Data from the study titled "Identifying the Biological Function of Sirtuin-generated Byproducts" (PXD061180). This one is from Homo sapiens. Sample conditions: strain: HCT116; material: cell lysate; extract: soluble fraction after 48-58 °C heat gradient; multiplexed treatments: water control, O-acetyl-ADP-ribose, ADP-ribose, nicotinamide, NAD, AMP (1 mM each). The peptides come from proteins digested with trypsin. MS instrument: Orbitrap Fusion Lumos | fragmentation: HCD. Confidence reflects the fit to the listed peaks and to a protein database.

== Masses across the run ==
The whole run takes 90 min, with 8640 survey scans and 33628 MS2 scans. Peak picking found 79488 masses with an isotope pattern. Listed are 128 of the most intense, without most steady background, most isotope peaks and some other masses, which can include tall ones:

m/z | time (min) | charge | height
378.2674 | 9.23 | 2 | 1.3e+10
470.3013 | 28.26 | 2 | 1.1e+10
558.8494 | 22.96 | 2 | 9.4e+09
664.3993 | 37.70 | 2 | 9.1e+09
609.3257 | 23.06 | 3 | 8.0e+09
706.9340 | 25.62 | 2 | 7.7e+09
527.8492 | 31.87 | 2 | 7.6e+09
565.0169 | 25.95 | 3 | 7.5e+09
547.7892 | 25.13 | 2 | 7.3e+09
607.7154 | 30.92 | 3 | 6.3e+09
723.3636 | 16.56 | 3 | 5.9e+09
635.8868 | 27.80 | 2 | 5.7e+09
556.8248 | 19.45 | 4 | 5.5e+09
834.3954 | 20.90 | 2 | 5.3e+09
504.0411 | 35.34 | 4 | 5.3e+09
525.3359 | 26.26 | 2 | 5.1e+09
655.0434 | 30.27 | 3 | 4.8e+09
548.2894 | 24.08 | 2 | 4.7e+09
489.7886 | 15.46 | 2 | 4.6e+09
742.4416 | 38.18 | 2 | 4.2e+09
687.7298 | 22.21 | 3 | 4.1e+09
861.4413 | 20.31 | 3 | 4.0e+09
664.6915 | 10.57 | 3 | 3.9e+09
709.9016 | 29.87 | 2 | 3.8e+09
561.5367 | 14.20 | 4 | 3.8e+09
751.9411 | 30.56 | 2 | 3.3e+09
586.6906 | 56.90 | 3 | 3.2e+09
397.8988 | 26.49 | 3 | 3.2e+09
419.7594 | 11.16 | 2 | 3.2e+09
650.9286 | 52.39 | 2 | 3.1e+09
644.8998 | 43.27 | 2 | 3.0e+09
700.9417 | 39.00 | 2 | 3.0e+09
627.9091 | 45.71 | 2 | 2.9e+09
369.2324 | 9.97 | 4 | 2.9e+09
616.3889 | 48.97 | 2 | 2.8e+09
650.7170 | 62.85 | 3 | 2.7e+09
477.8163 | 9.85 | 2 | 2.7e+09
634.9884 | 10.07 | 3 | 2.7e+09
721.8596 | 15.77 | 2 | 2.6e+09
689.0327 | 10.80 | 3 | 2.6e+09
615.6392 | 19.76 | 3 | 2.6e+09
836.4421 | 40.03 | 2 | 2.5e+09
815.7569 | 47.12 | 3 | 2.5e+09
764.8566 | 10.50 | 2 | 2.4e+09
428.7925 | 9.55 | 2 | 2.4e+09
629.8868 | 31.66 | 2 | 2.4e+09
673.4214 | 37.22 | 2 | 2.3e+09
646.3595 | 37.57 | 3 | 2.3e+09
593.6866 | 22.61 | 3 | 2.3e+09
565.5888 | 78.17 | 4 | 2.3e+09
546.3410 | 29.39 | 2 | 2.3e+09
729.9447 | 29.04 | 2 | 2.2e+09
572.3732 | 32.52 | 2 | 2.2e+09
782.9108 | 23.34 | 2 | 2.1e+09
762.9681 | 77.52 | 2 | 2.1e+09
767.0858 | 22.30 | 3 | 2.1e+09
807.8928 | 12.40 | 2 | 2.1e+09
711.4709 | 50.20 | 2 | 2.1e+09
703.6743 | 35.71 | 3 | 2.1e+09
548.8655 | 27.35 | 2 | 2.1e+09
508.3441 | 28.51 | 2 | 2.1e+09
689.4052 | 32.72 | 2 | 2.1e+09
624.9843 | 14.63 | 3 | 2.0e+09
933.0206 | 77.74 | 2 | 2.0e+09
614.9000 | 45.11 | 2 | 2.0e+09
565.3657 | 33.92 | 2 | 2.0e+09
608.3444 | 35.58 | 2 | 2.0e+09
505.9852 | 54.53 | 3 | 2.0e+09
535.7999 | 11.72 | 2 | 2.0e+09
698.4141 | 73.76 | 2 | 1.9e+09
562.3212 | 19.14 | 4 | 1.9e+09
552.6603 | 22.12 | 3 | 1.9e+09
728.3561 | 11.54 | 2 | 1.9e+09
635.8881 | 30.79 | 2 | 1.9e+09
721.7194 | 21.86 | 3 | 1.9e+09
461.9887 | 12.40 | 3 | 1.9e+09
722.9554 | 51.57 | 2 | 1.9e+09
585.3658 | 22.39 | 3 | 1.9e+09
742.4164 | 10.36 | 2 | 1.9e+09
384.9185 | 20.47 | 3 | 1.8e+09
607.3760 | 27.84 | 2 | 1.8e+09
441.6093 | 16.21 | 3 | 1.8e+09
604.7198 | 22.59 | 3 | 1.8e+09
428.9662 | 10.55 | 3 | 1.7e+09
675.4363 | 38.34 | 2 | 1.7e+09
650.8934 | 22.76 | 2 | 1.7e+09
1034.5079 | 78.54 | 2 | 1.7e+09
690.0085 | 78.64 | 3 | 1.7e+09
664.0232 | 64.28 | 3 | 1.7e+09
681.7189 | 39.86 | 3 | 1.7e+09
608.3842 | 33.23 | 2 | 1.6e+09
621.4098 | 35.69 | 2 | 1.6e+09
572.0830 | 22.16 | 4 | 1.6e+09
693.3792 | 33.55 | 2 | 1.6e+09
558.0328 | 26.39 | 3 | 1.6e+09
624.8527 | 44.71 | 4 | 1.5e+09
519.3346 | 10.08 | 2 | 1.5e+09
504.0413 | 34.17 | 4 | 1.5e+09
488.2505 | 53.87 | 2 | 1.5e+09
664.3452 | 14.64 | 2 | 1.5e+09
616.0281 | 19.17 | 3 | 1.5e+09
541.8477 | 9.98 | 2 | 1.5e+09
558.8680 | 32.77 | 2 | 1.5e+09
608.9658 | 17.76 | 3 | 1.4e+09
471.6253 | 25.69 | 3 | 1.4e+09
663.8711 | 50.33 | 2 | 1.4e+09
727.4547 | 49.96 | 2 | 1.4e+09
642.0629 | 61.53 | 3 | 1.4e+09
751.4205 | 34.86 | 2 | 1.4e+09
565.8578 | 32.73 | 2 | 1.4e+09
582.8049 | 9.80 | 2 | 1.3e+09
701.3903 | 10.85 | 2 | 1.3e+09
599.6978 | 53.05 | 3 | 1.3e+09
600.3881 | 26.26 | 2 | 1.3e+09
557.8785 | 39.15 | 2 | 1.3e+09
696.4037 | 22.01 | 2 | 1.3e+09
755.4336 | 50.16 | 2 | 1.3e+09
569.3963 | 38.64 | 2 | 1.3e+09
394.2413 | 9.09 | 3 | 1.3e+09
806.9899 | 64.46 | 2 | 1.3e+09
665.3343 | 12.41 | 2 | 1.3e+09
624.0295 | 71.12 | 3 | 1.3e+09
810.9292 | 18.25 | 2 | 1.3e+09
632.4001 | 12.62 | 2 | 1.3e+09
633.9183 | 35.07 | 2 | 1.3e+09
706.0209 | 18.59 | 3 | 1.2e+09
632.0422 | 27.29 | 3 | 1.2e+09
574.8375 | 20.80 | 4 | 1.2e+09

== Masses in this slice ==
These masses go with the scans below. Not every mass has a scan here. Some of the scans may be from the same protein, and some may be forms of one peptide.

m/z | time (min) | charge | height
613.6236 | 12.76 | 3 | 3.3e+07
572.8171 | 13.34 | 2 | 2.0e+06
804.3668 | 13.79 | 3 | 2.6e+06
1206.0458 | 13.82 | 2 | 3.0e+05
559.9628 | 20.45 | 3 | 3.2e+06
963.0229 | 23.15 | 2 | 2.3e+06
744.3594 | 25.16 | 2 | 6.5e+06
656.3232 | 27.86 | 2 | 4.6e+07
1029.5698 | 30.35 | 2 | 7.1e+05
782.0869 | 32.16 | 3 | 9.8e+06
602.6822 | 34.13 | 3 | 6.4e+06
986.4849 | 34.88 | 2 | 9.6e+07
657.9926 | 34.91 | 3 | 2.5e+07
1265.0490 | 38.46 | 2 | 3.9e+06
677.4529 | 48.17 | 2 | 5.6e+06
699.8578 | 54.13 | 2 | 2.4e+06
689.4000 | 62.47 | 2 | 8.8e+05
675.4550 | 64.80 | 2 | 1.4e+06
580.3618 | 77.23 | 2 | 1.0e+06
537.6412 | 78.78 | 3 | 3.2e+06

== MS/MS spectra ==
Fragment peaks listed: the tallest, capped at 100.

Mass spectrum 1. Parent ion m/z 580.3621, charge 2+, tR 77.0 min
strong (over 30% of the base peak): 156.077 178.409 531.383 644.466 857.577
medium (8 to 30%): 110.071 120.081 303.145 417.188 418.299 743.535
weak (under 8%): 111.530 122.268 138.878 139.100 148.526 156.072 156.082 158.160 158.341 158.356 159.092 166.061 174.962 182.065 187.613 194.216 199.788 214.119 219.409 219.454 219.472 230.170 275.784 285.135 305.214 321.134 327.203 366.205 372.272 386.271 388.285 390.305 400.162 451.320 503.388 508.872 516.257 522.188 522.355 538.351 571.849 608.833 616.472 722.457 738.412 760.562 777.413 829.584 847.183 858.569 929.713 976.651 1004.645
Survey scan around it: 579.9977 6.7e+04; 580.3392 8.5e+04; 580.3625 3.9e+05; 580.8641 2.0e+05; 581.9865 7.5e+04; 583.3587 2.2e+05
Peptide call: (tmtpro)-LILVNFH (confidence 0.99)
Fragment matches: 110.071: imm. H; 120.081: imm. F; 156.077: y1; 214.119: int VN; 285.135: y2-H2O; 303.145: y2; 305.214: intact tag; 327.203: int LVN; 390.305: a1; 400.162: y3-NH3; 417.188: y3; 418.299: b1; 503.388: a2; 516.257: y4; 531.383: b2; 571.849: prec-NH3(2+); 616.472: a3; 644.466: b3; 743.535: b4; 829.584: a5; 857.577: b5; 976.651: a6; 1004.645: b6

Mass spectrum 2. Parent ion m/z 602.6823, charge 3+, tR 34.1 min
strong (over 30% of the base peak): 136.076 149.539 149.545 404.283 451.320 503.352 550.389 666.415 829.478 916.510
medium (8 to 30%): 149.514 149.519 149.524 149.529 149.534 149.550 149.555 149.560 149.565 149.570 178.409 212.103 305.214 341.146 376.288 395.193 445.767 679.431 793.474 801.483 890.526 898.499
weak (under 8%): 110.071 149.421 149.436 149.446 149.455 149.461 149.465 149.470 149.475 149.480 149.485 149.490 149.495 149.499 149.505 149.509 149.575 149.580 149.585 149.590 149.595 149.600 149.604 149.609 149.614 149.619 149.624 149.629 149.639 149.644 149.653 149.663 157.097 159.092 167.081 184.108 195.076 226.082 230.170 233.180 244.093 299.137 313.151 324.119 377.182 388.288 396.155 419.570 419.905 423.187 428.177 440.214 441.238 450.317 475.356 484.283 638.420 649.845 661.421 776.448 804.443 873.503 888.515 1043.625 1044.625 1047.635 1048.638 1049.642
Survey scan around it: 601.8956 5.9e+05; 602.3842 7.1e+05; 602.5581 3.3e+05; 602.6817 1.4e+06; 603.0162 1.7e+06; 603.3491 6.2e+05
Peptide call: (tmtpro)-VVYYSPNEVK(tmtpro) (confidence 0.99)
Fragment matches: 136.076: imm. Y; 184.108: int PN-CO; 212.103: int PN; 226.082: int NE-H2O; 244.093: int NE; 299.137: int SPN; 305.214: intact tag; 341.146: int PNE; 376.288: a1; 404.283: b1; 428.177: int SPNE; 440.214: int PNEV; 445.767: y5(2+); 451.320: y1; 475.356: a2; 503.352: b2; 550.389: y2; 638.420: a3; 661.421: y3-H2O; 666.415: b3; 679.431: y3; 776.448: y4-NH3; 793.474: y4; 801.483: a4; 829.478: b4; 873.503: y5-NH3; 888.515: a5; 890.526: y5; 898.499: b5-H2O; 916.510: b5

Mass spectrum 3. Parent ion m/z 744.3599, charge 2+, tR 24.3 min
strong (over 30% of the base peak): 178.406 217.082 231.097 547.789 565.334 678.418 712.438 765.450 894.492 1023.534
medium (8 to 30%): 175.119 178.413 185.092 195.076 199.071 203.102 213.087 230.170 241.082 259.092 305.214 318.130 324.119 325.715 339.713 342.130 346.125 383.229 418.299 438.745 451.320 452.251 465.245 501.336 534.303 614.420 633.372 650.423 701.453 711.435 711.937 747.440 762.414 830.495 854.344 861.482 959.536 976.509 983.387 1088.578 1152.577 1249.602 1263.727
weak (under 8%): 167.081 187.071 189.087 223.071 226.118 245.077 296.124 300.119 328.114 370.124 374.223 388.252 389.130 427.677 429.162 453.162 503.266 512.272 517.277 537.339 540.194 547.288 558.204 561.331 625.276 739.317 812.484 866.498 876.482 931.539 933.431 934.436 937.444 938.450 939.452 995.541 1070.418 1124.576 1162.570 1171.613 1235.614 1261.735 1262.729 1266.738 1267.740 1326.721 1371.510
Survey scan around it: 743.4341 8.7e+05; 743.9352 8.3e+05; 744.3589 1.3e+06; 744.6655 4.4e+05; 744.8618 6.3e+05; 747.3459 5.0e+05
Peptide call: (tmtpro)-M(ox)LLSEEETES (confidence 0.99)
Fragment matches: 217.082: y2-H2O; 305.214: intact tag; 318.130: y3-H2O; 328.114: int SEE-H2O; 346.125: int SEE; 452.251: b1; 501.336: b2-CH4SO; 537.339: a2; 565.334: b2; 614.420: b3-CH4SO; 650.423: a3; 678.418: b3; 701.453: b4-CH4SO; 747.440: b4-H2O; 765.450: b4; 830.495: b5-CH4SO; 866.498: a5; 876.482: b5-H2O; 894.492: b5; 959.536: b6-CH4SO; 995.541: a6; 1023.534: b6; 1088.578: b7-CH4SO; 1124.576: a7; 1152.577: b7; 1235.614: b8-H2O

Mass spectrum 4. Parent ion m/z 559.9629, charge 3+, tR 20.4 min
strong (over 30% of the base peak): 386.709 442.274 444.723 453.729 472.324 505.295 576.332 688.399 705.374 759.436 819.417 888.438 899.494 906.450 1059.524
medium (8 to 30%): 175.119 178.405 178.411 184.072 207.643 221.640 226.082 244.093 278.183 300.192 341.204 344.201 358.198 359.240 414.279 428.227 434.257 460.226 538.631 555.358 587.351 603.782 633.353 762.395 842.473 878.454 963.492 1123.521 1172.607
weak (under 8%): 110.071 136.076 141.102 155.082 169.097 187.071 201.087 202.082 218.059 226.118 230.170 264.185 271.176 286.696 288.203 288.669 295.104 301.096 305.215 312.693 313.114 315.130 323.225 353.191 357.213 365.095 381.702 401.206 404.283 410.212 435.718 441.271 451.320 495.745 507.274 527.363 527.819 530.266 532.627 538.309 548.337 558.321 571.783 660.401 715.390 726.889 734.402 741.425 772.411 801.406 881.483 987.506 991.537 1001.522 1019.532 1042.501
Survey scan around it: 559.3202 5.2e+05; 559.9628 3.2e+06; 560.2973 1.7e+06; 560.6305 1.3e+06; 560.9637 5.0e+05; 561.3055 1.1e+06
Peptide call: (tmtpro)-HLC(cam)GM(ox)ATDLALR (confidence 0.99)
Fragment matches: 110.071: imm. H; 175.119: y1; 221.640: b1(2+); 271.176: y2-NH3; 278.183: b2(2+); 288.203: y2; 305.215: intact tag; 358.198: b3(2+); 359.240: y3; 365.095: int C(cam)GM(ox); 386.709: b4(2+); 401.206: int ATDL; 414.279: a1; 442.274: b1; 460.226: b5(2+); 472.324: y4; 495.745: b6(2+); 527.363: a2; 538.631: prec-CH4SO(3+); 555.358: b2; 587.351: y5; 603.782: b8(2+); 688.399: y6; 715.390: b3; 741.425: y7-H2O; 759.436: y7; 772.411: b4; 842.473: y8-CH4SO; 899.494: y9-CH4SO; 963.492: y9; 1059.524: y10-CH4SO; 1123.521: y10; 1172.607: y11-CH4SO

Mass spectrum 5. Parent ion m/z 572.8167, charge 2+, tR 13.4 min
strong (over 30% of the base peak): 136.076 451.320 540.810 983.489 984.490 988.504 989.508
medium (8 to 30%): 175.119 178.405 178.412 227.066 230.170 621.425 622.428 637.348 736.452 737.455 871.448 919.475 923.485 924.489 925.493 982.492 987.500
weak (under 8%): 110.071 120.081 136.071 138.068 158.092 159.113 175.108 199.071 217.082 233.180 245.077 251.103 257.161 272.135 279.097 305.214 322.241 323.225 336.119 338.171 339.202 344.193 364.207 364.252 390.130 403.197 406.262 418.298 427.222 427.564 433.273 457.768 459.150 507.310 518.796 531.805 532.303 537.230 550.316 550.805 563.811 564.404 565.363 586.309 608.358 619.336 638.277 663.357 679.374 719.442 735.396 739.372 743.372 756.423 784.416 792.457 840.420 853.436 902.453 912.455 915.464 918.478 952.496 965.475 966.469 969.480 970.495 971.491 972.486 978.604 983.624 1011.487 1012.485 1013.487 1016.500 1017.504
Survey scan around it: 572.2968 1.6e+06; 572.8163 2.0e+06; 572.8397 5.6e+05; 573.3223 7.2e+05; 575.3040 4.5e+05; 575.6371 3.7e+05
Peptide call: (tmtpro)-TGSSFSVR (confidence 0.90)
Fragment matches: 120.081: imm. F; 158.092: y1-NH3; 175.119: y1; 257.161: y2-NH3; 305.214: intact tag; 344.193: y3-NH3; 406.262: b1; 532.303: b3-H2O; 550.316: b3; 563.811: prec-H2O(2+); 619.336: b4-H2O; 637.348: b4; 739.372: y7; 756.423: a5; 784.416: b5; 853.436: b6-H2O; 871.448: b6

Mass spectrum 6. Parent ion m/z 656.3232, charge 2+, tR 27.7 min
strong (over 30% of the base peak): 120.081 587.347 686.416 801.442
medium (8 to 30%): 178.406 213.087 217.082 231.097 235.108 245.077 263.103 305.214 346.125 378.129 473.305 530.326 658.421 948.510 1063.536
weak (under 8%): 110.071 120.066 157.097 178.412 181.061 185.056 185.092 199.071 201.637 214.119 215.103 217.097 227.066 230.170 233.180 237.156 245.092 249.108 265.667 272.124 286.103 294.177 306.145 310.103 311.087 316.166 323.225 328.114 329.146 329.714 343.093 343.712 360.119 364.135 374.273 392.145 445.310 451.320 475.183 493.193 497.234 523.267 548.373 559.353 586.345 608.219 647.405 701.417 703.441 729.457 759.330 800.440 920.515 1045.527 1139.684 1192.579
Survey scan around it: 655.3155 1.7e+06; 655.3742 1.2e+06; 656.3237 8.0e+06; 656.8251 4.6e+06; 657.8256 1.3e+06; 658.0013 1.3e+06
Peptide call: (tmtpro)-PAGGVDFDET (confidence 0.99)
Fragment matches: 120.066: y1; 120.081: imm. F; 157.097: int GV; 214.119: int GGV; 215.103: int VD; 217.082: int DE-CO; 227.066: int DE-H2O; 231.097: y2-H2O; 235.108: int DF-CO; 245.077: int DE; 249.108: y2; 263.103: int DF; 272.124: int GVD; 305.214: intact tag; 329.146: int GGVD; 346.125: y3-H2O; 364.135: y3; 374.273: a1; 378.129: int DFD; 392.145: int FDE; 445.310: a2; 473.305: b2; 493.193: y4-H2O; 530.326: b3; 559.353: a4; 587.347: b4; 608.219: y5-H2O; 658.421: a5; 686.416: b5; 801.442: b6; 920.515: a7; 948.510: b7; 1045.527: b8-H2O; 1063.536: b8; 1192.579: b9

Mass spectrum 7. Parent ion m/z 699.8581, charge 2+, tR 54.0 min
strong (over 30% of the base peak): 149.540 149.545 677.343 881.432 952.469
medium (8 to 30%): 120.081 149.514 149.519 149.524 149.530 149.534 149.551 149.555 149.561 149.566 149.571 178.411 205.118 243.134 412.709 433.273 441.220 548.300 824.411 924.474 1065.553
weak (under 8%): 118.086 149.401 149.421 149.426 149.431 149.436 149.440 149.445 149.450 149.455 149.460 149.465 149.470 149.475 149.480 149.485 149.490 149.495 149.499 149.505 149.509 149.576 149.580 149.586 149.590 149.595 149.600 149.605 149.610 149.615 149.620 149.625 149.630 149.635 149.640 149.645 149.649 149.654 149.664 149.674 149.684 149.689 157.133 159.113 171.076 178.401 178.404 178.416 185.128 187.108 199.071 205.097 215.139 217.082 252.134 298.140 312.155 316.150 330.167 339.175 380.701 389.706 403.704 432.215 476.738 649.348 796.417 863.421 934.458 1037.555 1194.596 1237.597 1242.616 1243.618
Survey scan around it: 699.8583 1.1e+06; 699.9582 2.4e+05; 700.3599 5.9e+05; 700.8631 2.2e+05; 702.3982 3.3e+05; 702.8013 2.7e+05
Peptide call: (tmtpro)-QDEFGALESV (confidence 0.99)
Fragment matches: 118.086: y1; 120.081: imm. F; 187.108: y2-H2O; 205.118: y2; 312.155: int LES-H2O; 316.150: y3-H2O; 330.167: int LES; 433.273: b1; 548.300: b2; 649.348: a3; 677.343: b3; 796.417: a4; 824.411: b4; 863.421: b5-H2O; 881.432: b5; 924.474: a6; 934.458: b6-H2O; 952.469: b6; 1037.555: a7; 1065.553: b7; 1194.596: b8

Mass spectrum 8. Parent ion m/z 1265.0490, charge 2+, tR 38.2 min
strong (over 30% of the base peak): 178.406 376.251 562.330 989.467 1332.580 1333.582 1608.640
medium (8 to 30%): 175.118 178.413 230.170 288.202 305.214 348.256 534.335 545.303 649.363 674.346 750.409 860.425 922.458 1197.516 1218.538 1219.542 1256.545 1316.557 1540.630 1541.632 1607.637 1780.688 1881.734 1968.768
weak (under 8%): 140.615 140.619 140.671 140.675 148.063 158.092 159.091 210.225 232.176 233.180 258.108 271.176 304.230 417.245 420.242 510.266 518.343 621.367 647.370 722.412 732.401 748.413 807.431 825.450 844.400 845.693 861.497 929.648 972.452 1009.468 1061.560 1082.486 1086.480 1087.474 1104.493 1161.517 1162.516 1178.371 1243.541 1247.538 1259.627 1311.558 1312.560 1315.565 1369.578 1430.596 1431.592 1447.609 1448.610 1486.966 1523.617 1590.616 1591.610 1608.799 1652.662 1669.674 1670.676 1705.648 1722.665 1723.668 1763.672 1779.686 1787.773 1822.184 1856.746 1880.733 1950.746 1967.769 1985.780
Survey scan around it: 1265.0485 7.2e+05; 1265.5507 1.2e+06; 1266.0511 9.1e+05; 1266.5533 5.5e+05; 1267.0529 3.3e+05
Peptide call: (tmtpro)-AWSTGDC(cam)DNGGDEWEQEIR (confidence 0.99)
Fragment matches: 158.092: y1-NH3; 159.091: imm. W; 175.118: y1; 258.108: int EQ; 271.176: y2-NH3; 288.202: y2; 305.214: intact tag; 348.256: a1; 376.251: b1; 417.245: y3; 534.335: a2; 545.303: y4; 562.330: b2; 621.367: a3; 649.363: b3; 674.346: y5; 722.412: a4; 732.401: b4-H2O; 750.409: b4; 807.431: b5; 860.425: y6; 922.458: b6; 989.467: y7; 1082.486: b7; 1086.480: y8-H2O; 1087.474: y8-NH3; 1104.493: y8; 1161.517: y9; 1162.516: y9 M+1; 1197.516: b8; 1218.538: y10; 1219.542: y10 M+1; 1256.545: prec-NH3(2+); 1311.558: b9; 1312.560: b9 M+1; 1315.565: y11-NH3; 1316.557: y11-NH3 M+1; 1332.580: y11; 1333.582: y11 M+1; 1447.609: y12; 1448.610: y12 M+1; 1540.630: b12; 1541.632: b12 M+1; 1590.616: y13-NH3; 1591.610: y13-NH3 M+1; 1607.637: y13; 1608.640: y13 M+1; 1669.674: b13; 1670.676: b13 M+1; 1705.648: y14-NH3; 1722.665: y14; 1723.668: y14 M+1; 1779.686: y15; 1880.733: y16; 1950.746: y17-NH3; 1967.769: y17

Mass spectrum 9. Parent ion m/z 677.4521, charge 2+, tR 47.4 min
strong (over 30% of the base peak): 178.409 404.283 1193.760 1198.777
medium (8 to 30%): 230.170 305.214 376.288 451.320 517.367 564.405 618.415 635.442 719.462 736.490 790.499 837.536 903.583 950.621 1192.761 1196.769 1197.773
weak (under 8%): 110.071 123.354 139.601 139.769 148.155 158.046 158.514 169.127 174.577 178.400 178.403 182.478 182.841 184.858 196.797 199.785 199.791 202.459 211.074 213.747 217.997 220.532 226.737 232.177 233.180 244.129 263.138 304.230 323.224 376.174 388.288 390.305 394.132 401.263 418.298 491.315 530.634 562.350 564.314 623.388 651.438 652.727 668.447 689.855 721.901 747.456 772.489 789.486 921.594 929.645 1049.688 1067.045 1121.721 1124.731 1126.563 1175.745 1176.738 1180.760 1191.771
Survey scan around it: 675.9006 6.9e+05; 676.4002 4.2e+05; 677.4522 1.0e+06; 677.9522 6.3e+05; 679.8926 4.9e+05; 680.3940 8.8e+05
Peptide call: (tmtpro)-VLTTALK(tmtpro) (confidence 0.99)
Fragment matches: 305.214: intact tag; 376.288: a1; 404.283: b1; 451.320: y1; 517.367: b2; 564.405: y2; 618.415: b3; 635.442: y3; 668.447: prec-H2O(2+); 719.462: b4; 736.490: y4; 772.489: b5-H2O; 790.499: b5; 837.536: y5; 903.583: b6; 950.621: y6

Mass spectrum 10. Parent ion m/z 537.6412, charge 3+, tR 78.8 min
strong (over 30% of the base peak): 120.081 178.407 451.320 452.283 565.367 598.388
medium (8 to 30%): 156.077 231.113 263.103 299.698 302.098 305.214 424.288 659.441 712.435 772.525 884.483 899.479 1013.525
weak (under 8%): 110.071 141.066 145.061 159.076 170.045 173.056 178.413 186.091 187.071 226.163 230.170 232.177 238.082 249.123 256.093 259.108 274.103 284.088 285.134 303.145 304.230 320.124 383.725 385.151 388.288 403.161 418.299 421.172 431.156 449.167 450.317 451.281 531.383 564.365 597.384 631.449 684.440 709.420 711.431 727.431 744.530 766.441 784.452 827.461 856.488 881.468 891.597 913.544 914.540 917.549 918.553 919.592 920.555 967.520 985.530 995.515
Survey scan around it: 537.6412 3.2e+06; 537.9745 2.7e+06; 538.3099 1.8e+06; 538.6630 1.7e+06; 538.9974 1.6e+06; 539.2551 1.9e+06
Peptide call: (tmtpro)-FIFN(deam)GEFK(tmtpro) (confidence 0.99)
Fragment matches: 120.081: imm. F; 145.061: int N(deam)G-CO; 159.076: int GE-CO; 173.056: int N(deam)G; 187.071: int GE; 226.163: y1(2+); 263.103: int FN(deam); 284.088: int N(deam)GE-H2O; 299.698: y2(2+); 302.098: int N(deam)GE; 305.214: intact tag; 320.124: int FN(deam)G; 383.725: y4-H2O(2+); 424.288: a1; 449.167: int FN(deam)GE; 451.320: y1; 452.283: b1; 565.367: b2; 598.388: y2; 684.440: a3; 709.420: y3-H2O; 712.435: b3; 727.431: y3; 766.441: y4-H2O; 784.452: y4; 827.461: b4; 856.488: a5; 881.468: y5-H2O; 884.483: b5; 899.479: y5; 985.530: a6; 995.515: b6-H2O; 1013.525: b6

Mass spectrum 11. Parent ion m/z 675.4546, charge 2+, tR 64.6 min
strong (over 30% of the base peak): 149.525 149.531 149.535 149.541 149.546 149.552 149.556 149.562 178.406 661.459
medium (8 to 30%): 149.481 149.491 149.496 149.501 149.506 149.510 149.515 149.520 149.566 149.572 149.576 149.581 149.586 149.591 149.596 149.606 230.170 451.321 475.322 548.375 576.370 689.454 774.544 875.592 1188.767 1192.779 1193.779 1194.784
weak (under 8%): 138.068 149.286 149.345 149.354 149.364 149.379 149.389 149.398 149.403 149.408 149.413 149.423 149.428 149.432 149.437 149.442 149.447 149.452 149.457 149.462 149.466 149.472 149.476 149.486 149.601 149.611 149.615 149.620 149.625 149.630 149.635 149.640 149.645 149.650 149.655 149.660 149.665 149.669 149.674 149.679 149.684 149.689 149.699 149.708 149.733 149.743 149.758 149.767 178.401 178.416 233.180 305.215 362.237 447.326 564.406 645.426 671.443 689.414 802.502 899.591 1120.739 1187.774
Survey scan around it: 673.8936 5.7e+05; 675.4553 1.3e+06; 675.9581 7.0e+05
Peptide call: (tmtpro)-GITLPLK(tmtpro) (confidence 0.99)
Fragment matches: 305.215: intact tag; 362.237: b1; 447.326: a2; 451.321: y1; 475.322: b2; 548.375: a3; 564.406: y2; 576.370: b3; 661.459: y3; 671.443: b4-H2O; 689.454: b4; 774.544: y4; 875.592: y5; 899.591: b6

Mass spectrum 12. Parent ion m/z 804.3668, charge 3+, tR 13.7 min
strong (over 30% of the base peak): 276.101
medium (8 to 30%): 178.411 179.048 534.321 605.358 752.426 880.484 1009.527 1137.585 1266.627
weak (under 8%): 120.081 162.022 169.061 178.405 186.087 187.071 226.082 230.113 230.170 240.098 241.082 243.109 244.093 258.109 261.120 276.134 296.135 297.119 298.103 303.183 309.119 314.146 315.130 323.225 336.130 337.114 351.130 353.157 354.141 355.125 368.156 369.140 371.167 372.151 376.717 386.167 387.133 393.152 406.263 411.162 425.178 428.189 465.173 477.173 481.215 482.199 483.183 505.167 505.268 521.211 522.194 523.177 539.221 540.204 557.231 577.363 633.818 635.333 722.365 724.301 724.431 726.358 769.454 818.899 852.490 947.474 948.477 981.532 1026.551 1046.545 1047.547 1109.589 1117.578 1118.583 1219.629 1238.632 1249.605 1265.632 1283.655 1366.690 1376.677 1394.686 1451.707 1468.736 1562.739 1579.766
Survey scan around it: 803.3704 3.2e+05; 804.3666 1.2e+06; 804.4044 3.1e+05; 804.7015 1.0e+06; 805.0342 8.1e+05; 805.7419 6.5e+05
Peptide call: (tmtpro)-TQAFQEQEQGQGQGQGEPC(cam) (confidence 0.99)
Fragment matches: 120.081: imm. F; 169.061: int GE-H2O; 179.048: y1; 186.087: int QG; 187.071: int GE; 230.113: int QE-CO; 240.098: int QE-H2O; 243.109: int GQG; 258.109: int QE; 276.101: y2; 276.134: int FQ; 297.119: int EQG-H2O; 314.146: int QGQ; 315.130: int EQG; 368.156: int QEQ-H2O; 371.167: int QGQG; 372.151: int GQGE; 386.167: int QEQ; 387.133: y3-H2O; 406.263: b1; 534.321: b2; 577.363: a3; 605.358: b3; 724.431: a4; 752.426: b4; 852.490: a5; 880.484: b5; 981.532: a6; 1009.527: b6; 1109.589: a7; 1137.585: b7; 1238.632: a8; 1249.605: b8-NH3; 1266.627: b8; 1366.690: a9; 1376.677: b9-H2O; 1394.686: b9; 1451.707: b10; 1562.739: b11-NH3; 1579.766: b11

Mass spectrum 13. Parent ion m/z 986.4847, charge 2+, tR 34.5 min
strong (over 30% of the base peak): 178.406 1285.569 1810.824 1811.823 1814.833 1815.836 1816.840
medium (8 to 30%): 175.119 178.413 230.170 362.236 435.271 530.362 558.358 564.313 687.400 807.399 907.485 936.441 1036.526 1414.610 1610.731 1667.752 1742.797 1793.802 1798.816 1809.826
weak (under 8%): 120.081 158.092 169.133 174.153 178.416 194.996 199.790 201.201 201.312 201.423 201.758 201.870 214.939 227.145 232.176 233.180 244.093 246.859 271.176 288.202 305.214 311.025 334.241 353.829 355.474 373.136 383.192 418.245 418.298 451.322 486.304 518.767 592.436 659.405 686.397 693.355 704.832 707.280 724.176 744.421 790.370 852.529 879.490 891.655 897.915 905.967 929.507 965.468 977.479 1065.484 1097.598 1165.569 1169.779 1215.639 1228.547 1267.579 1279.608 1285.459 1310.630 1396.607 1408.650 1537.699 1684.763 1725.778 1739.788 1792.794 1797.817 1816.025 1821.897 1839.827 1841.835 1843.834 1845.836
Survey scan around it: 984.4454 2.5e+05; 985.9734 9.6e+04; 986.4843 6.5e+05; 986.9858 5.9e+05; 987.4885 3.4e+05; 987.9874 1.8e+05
Peptide call: (tmtpro)-GPVEGYEENEEFLR (confidence 0.99)
Fragment matches: 120.081: imm. F; 158.092: y1-NH3; 175.119: y1; 271.176: y2-NH3; 288.202: y2; 305.214: intact tag; 334.241: a1; 362.236: b1; 373.136: int EEN; 383.192: int PVEG; 418.245: y3-NH3; 435.271: y3; 530.362: a3; 558.358: b3; 564.313: y4; 659.405: a4; 687.400: b4; 693.355: y5; 744.421: b5; 790.370: y6-NH3; 807.399: y6; 879.490: a6; 907.485: b6; 936.441: y7; 977.479: prec-H2O(2+); 1036.526: b7; 1065.484: y8; 1165.569: b8; 1228.547: y9; 1279.608: b9; 1285.569: y10; 1396.607: y11-H2O; 1408.650: b10; 1414.610: y11; 1537.699: b11; 1610.731: y13; 1667.752: b12-NH3; 1684.763: b12

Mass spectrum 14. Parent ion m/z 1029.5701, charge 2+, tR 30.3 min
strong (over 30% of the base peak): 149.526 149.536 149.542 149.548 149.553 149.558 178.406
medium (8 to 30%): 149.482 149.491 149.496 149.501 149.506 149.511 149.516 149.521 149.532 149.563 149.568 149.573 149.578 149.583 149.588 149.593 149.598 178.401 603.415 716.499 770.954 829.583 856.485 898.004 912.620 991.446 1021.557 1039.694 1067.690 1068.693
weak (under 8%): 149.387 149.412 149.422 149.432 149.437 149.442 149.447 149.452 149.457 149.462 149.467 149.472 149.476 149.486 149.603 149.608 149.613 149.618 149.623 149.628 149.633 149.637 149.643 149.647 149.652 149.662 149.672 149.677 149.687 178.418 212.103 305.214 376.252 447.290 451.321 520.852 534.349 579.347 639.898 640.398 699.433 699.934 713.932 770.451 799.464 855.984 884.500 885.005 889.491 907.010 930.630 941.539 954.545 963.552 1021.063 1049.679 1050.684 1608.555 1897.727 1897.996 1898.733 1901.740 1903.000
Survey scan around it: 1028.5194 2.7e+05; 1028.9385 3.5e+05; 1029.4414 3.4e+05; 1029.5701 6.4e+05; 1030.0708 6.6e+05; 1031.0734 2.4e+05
Peptide call: no confident match

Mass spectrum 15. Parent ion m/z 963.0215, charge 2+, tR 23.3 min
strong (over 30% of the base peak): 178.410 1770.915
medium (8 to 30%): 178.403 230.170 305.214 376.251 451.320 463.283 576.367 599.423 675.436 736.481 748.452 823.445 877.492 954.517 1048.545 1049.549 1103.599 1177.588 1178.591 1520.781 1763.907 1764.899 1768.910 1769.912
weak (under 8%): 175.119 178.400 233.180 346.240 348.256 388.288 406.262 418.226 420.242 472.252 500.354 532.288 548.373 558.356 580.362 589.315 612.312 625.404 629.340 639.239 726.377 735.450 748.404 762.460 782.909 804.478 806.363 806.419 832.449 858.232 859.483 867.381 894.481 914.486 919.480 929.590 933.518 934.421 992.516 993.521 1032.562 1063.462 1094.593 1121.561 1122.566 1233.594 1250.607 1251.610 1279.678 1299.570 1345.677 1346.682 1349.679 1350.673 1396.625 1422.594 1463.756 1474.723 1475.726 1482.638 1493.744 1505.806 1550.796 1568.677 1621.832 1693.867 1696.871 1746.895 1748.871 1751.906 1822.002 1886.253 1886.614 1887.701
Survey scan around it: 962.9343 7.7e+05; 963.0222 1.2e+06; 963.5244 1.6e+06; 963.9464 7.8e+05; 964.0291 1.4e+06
Peptide call: (tmtpro)-ASLVEEDEPAEK(tmtpro) (confidence 0.99)
Fragment matches: 305.214: intact tag; 348.256: a1; 376.251: b1; 451.320: y1; 463.283: b2; 548.373: a3; 558.356: b3-H2O; 576.367: b3; 580.362: y2; 675.436: b4; 748.452: y4; 804.478: b5; 859.483: y5-H2O; 877.492: y5; 933.518: b6; 992.516: y6; 1048.545: b7; 1049.549: b7 M+1; 1121.561: y7; 1122.566: y7 M+1; 1177.588: b8; 1250.607: y8; 1251.610: y8 M+1; 1345.677: b10; 1349.679: y9; 1474.723: b11; 1475.726: b11 M+1
Apparently also in the isolation window: (tmtpro)-TGPSGQSLAPPPPPYR [z=2] - 175.119: y1; 532.288: y4; 629.340: y5; 823.445: y7; 832.449: b6; 894.481: y8; 919.480: b7; 1032.562: b8; 1094.593: y10; 1103.599: b9; 1279.678: y12; 1463.756: y14; 1520.781: y15

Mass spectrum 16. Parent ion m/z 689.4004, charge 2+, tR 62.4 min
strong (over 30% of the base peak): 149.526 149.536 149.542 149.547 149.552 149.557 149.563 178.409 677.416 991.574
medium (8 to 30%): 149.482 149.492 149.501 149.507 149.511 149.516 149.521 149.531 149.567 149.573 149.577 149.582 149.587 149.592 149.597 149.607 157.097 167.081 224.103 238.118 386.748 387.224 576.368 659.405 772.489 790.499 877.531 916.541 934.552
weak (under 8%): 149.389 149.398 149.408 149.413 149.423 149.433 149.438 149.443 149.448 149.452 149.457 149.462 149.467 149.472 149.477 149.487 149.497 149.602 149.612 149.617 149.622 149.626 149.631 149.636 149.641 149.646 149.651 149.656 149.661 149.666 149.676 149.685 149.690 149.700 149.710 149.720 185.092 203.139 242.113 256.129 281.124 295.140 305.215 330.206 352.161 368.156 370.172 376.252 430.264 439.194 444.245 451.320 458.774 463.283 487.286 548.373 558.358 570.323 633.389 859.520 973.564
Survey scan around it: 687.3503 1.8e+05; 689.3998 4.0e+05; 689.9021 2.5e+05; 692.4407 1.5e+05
Peptide call: (tmtpro)-ASLTLSGGPSAL (confidence 0.99)
Fragment matches: 203.139: y2; 224.103: int GPS-H2O; 238.118: int PSA-H2O; 242.113: int GPS; 256.129: int PSA; 305.215: intact tag; 376.252: b1; 387.224: y4; 444.245: y5; 463.283: b2; 548.373: a3; 558.358: b3-H2O; 576.368: b3; 659.405: b4-H2O; 677.416: b4; 772.489: b5-H2O; 790.499: b5; 859.520: b6-H2O; 877.531: b6; 916.541: b7-H2O; 934.552: b7; 973.564: b8-H2O; 991.574: b8

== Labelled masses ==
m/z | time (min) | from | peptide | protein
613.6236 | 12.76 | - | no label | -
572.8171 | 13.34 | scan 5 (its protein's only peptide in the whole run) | (tmtpro)-TGSSFSVR | ACOT8 (rests on one peptide)
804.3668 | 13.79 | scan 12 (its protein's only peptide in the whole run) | (tmtpro)-TQAFQEQEQGQGQGQGEPC(cam) | SSH3 (rests on one peptide)
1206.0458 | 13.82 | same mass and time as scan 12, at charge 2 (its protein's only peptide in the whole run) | (tmtpro)-TQAFQEQEQGQGQGQGEPC(cam) | SSH3 (rests on one peptide)
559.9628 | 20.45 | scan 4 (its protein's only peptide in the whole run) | (tmtpro)-HLC(cam)GM(ox)ATDLALR | TRMT13 (rests on one peptide)
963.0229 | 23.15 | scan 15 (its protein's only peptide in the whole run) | (tmtpro)-ASLVEEDEPAEK(tmtpro) | CEBPZ (rests on one peptide)
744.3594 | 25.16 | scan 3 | (tmtpro)-M(ox)LLSEEETES | TRMT112
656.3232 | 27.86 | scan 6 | (tmtpro)-PAGGVDFDET | PAXX
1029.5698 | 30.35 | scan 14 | no label | -
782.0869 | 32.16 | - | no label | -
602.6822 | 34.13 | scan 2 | (tmtpro)-VVYYSPNEVK(tmtpro) | PON2
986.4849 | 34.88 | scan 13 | (tmtpro)-GPVEGYEENEEFLR | TRMT112
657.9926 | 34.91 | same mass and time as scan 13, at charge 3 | (tmtpro)-GPVEGYEENEEFLR | TRMT112
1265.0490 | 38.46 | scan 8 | (tmtpro)-AWSTGDC(cam)DNGGDEWEQEIR | CPPED1
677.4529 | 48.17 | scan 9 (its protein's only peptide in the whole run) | (tmtpro)-VLTTALK(tmtpro) | TRAPPC11 (rests on one peptide)
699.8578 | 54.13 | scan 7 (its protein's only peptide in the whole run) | (tmtpro)-QDEFGALESV | GCSH (rests on one peptide)
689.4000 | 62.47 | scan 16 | (tmtpro)-ASLTLSGGPSAL | PAXX
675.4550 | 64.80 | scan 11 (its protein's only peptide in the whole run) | (tmtpro)-GITLPLK(tmtpro) | TAF7 (rests on one peptide)
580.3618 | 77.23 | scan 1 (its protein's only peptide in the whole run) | (tmtpro)-LILVNFH | ARIH2 (rests on one peptide)
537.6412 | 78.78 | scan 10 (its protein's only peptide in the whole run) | (tmtpro)-FIFN(deam)GEFK(tmtpro) | CUL4A (rests on one peptide)

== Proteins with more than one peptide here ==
- Scans 3 and 13: 2 peptides of Multifunctional methyltransferase subunit TRM112-like protein (TRMT112, Q9UI30). These scans cover residues 69-82 and 116-125 of its 125 residues.
- Scans 6 and 16: 2 peptides of Protein PAXX (PAXX, Q9BUH6). These scans cover residues 94-105 and 195-204 of its 204 residues.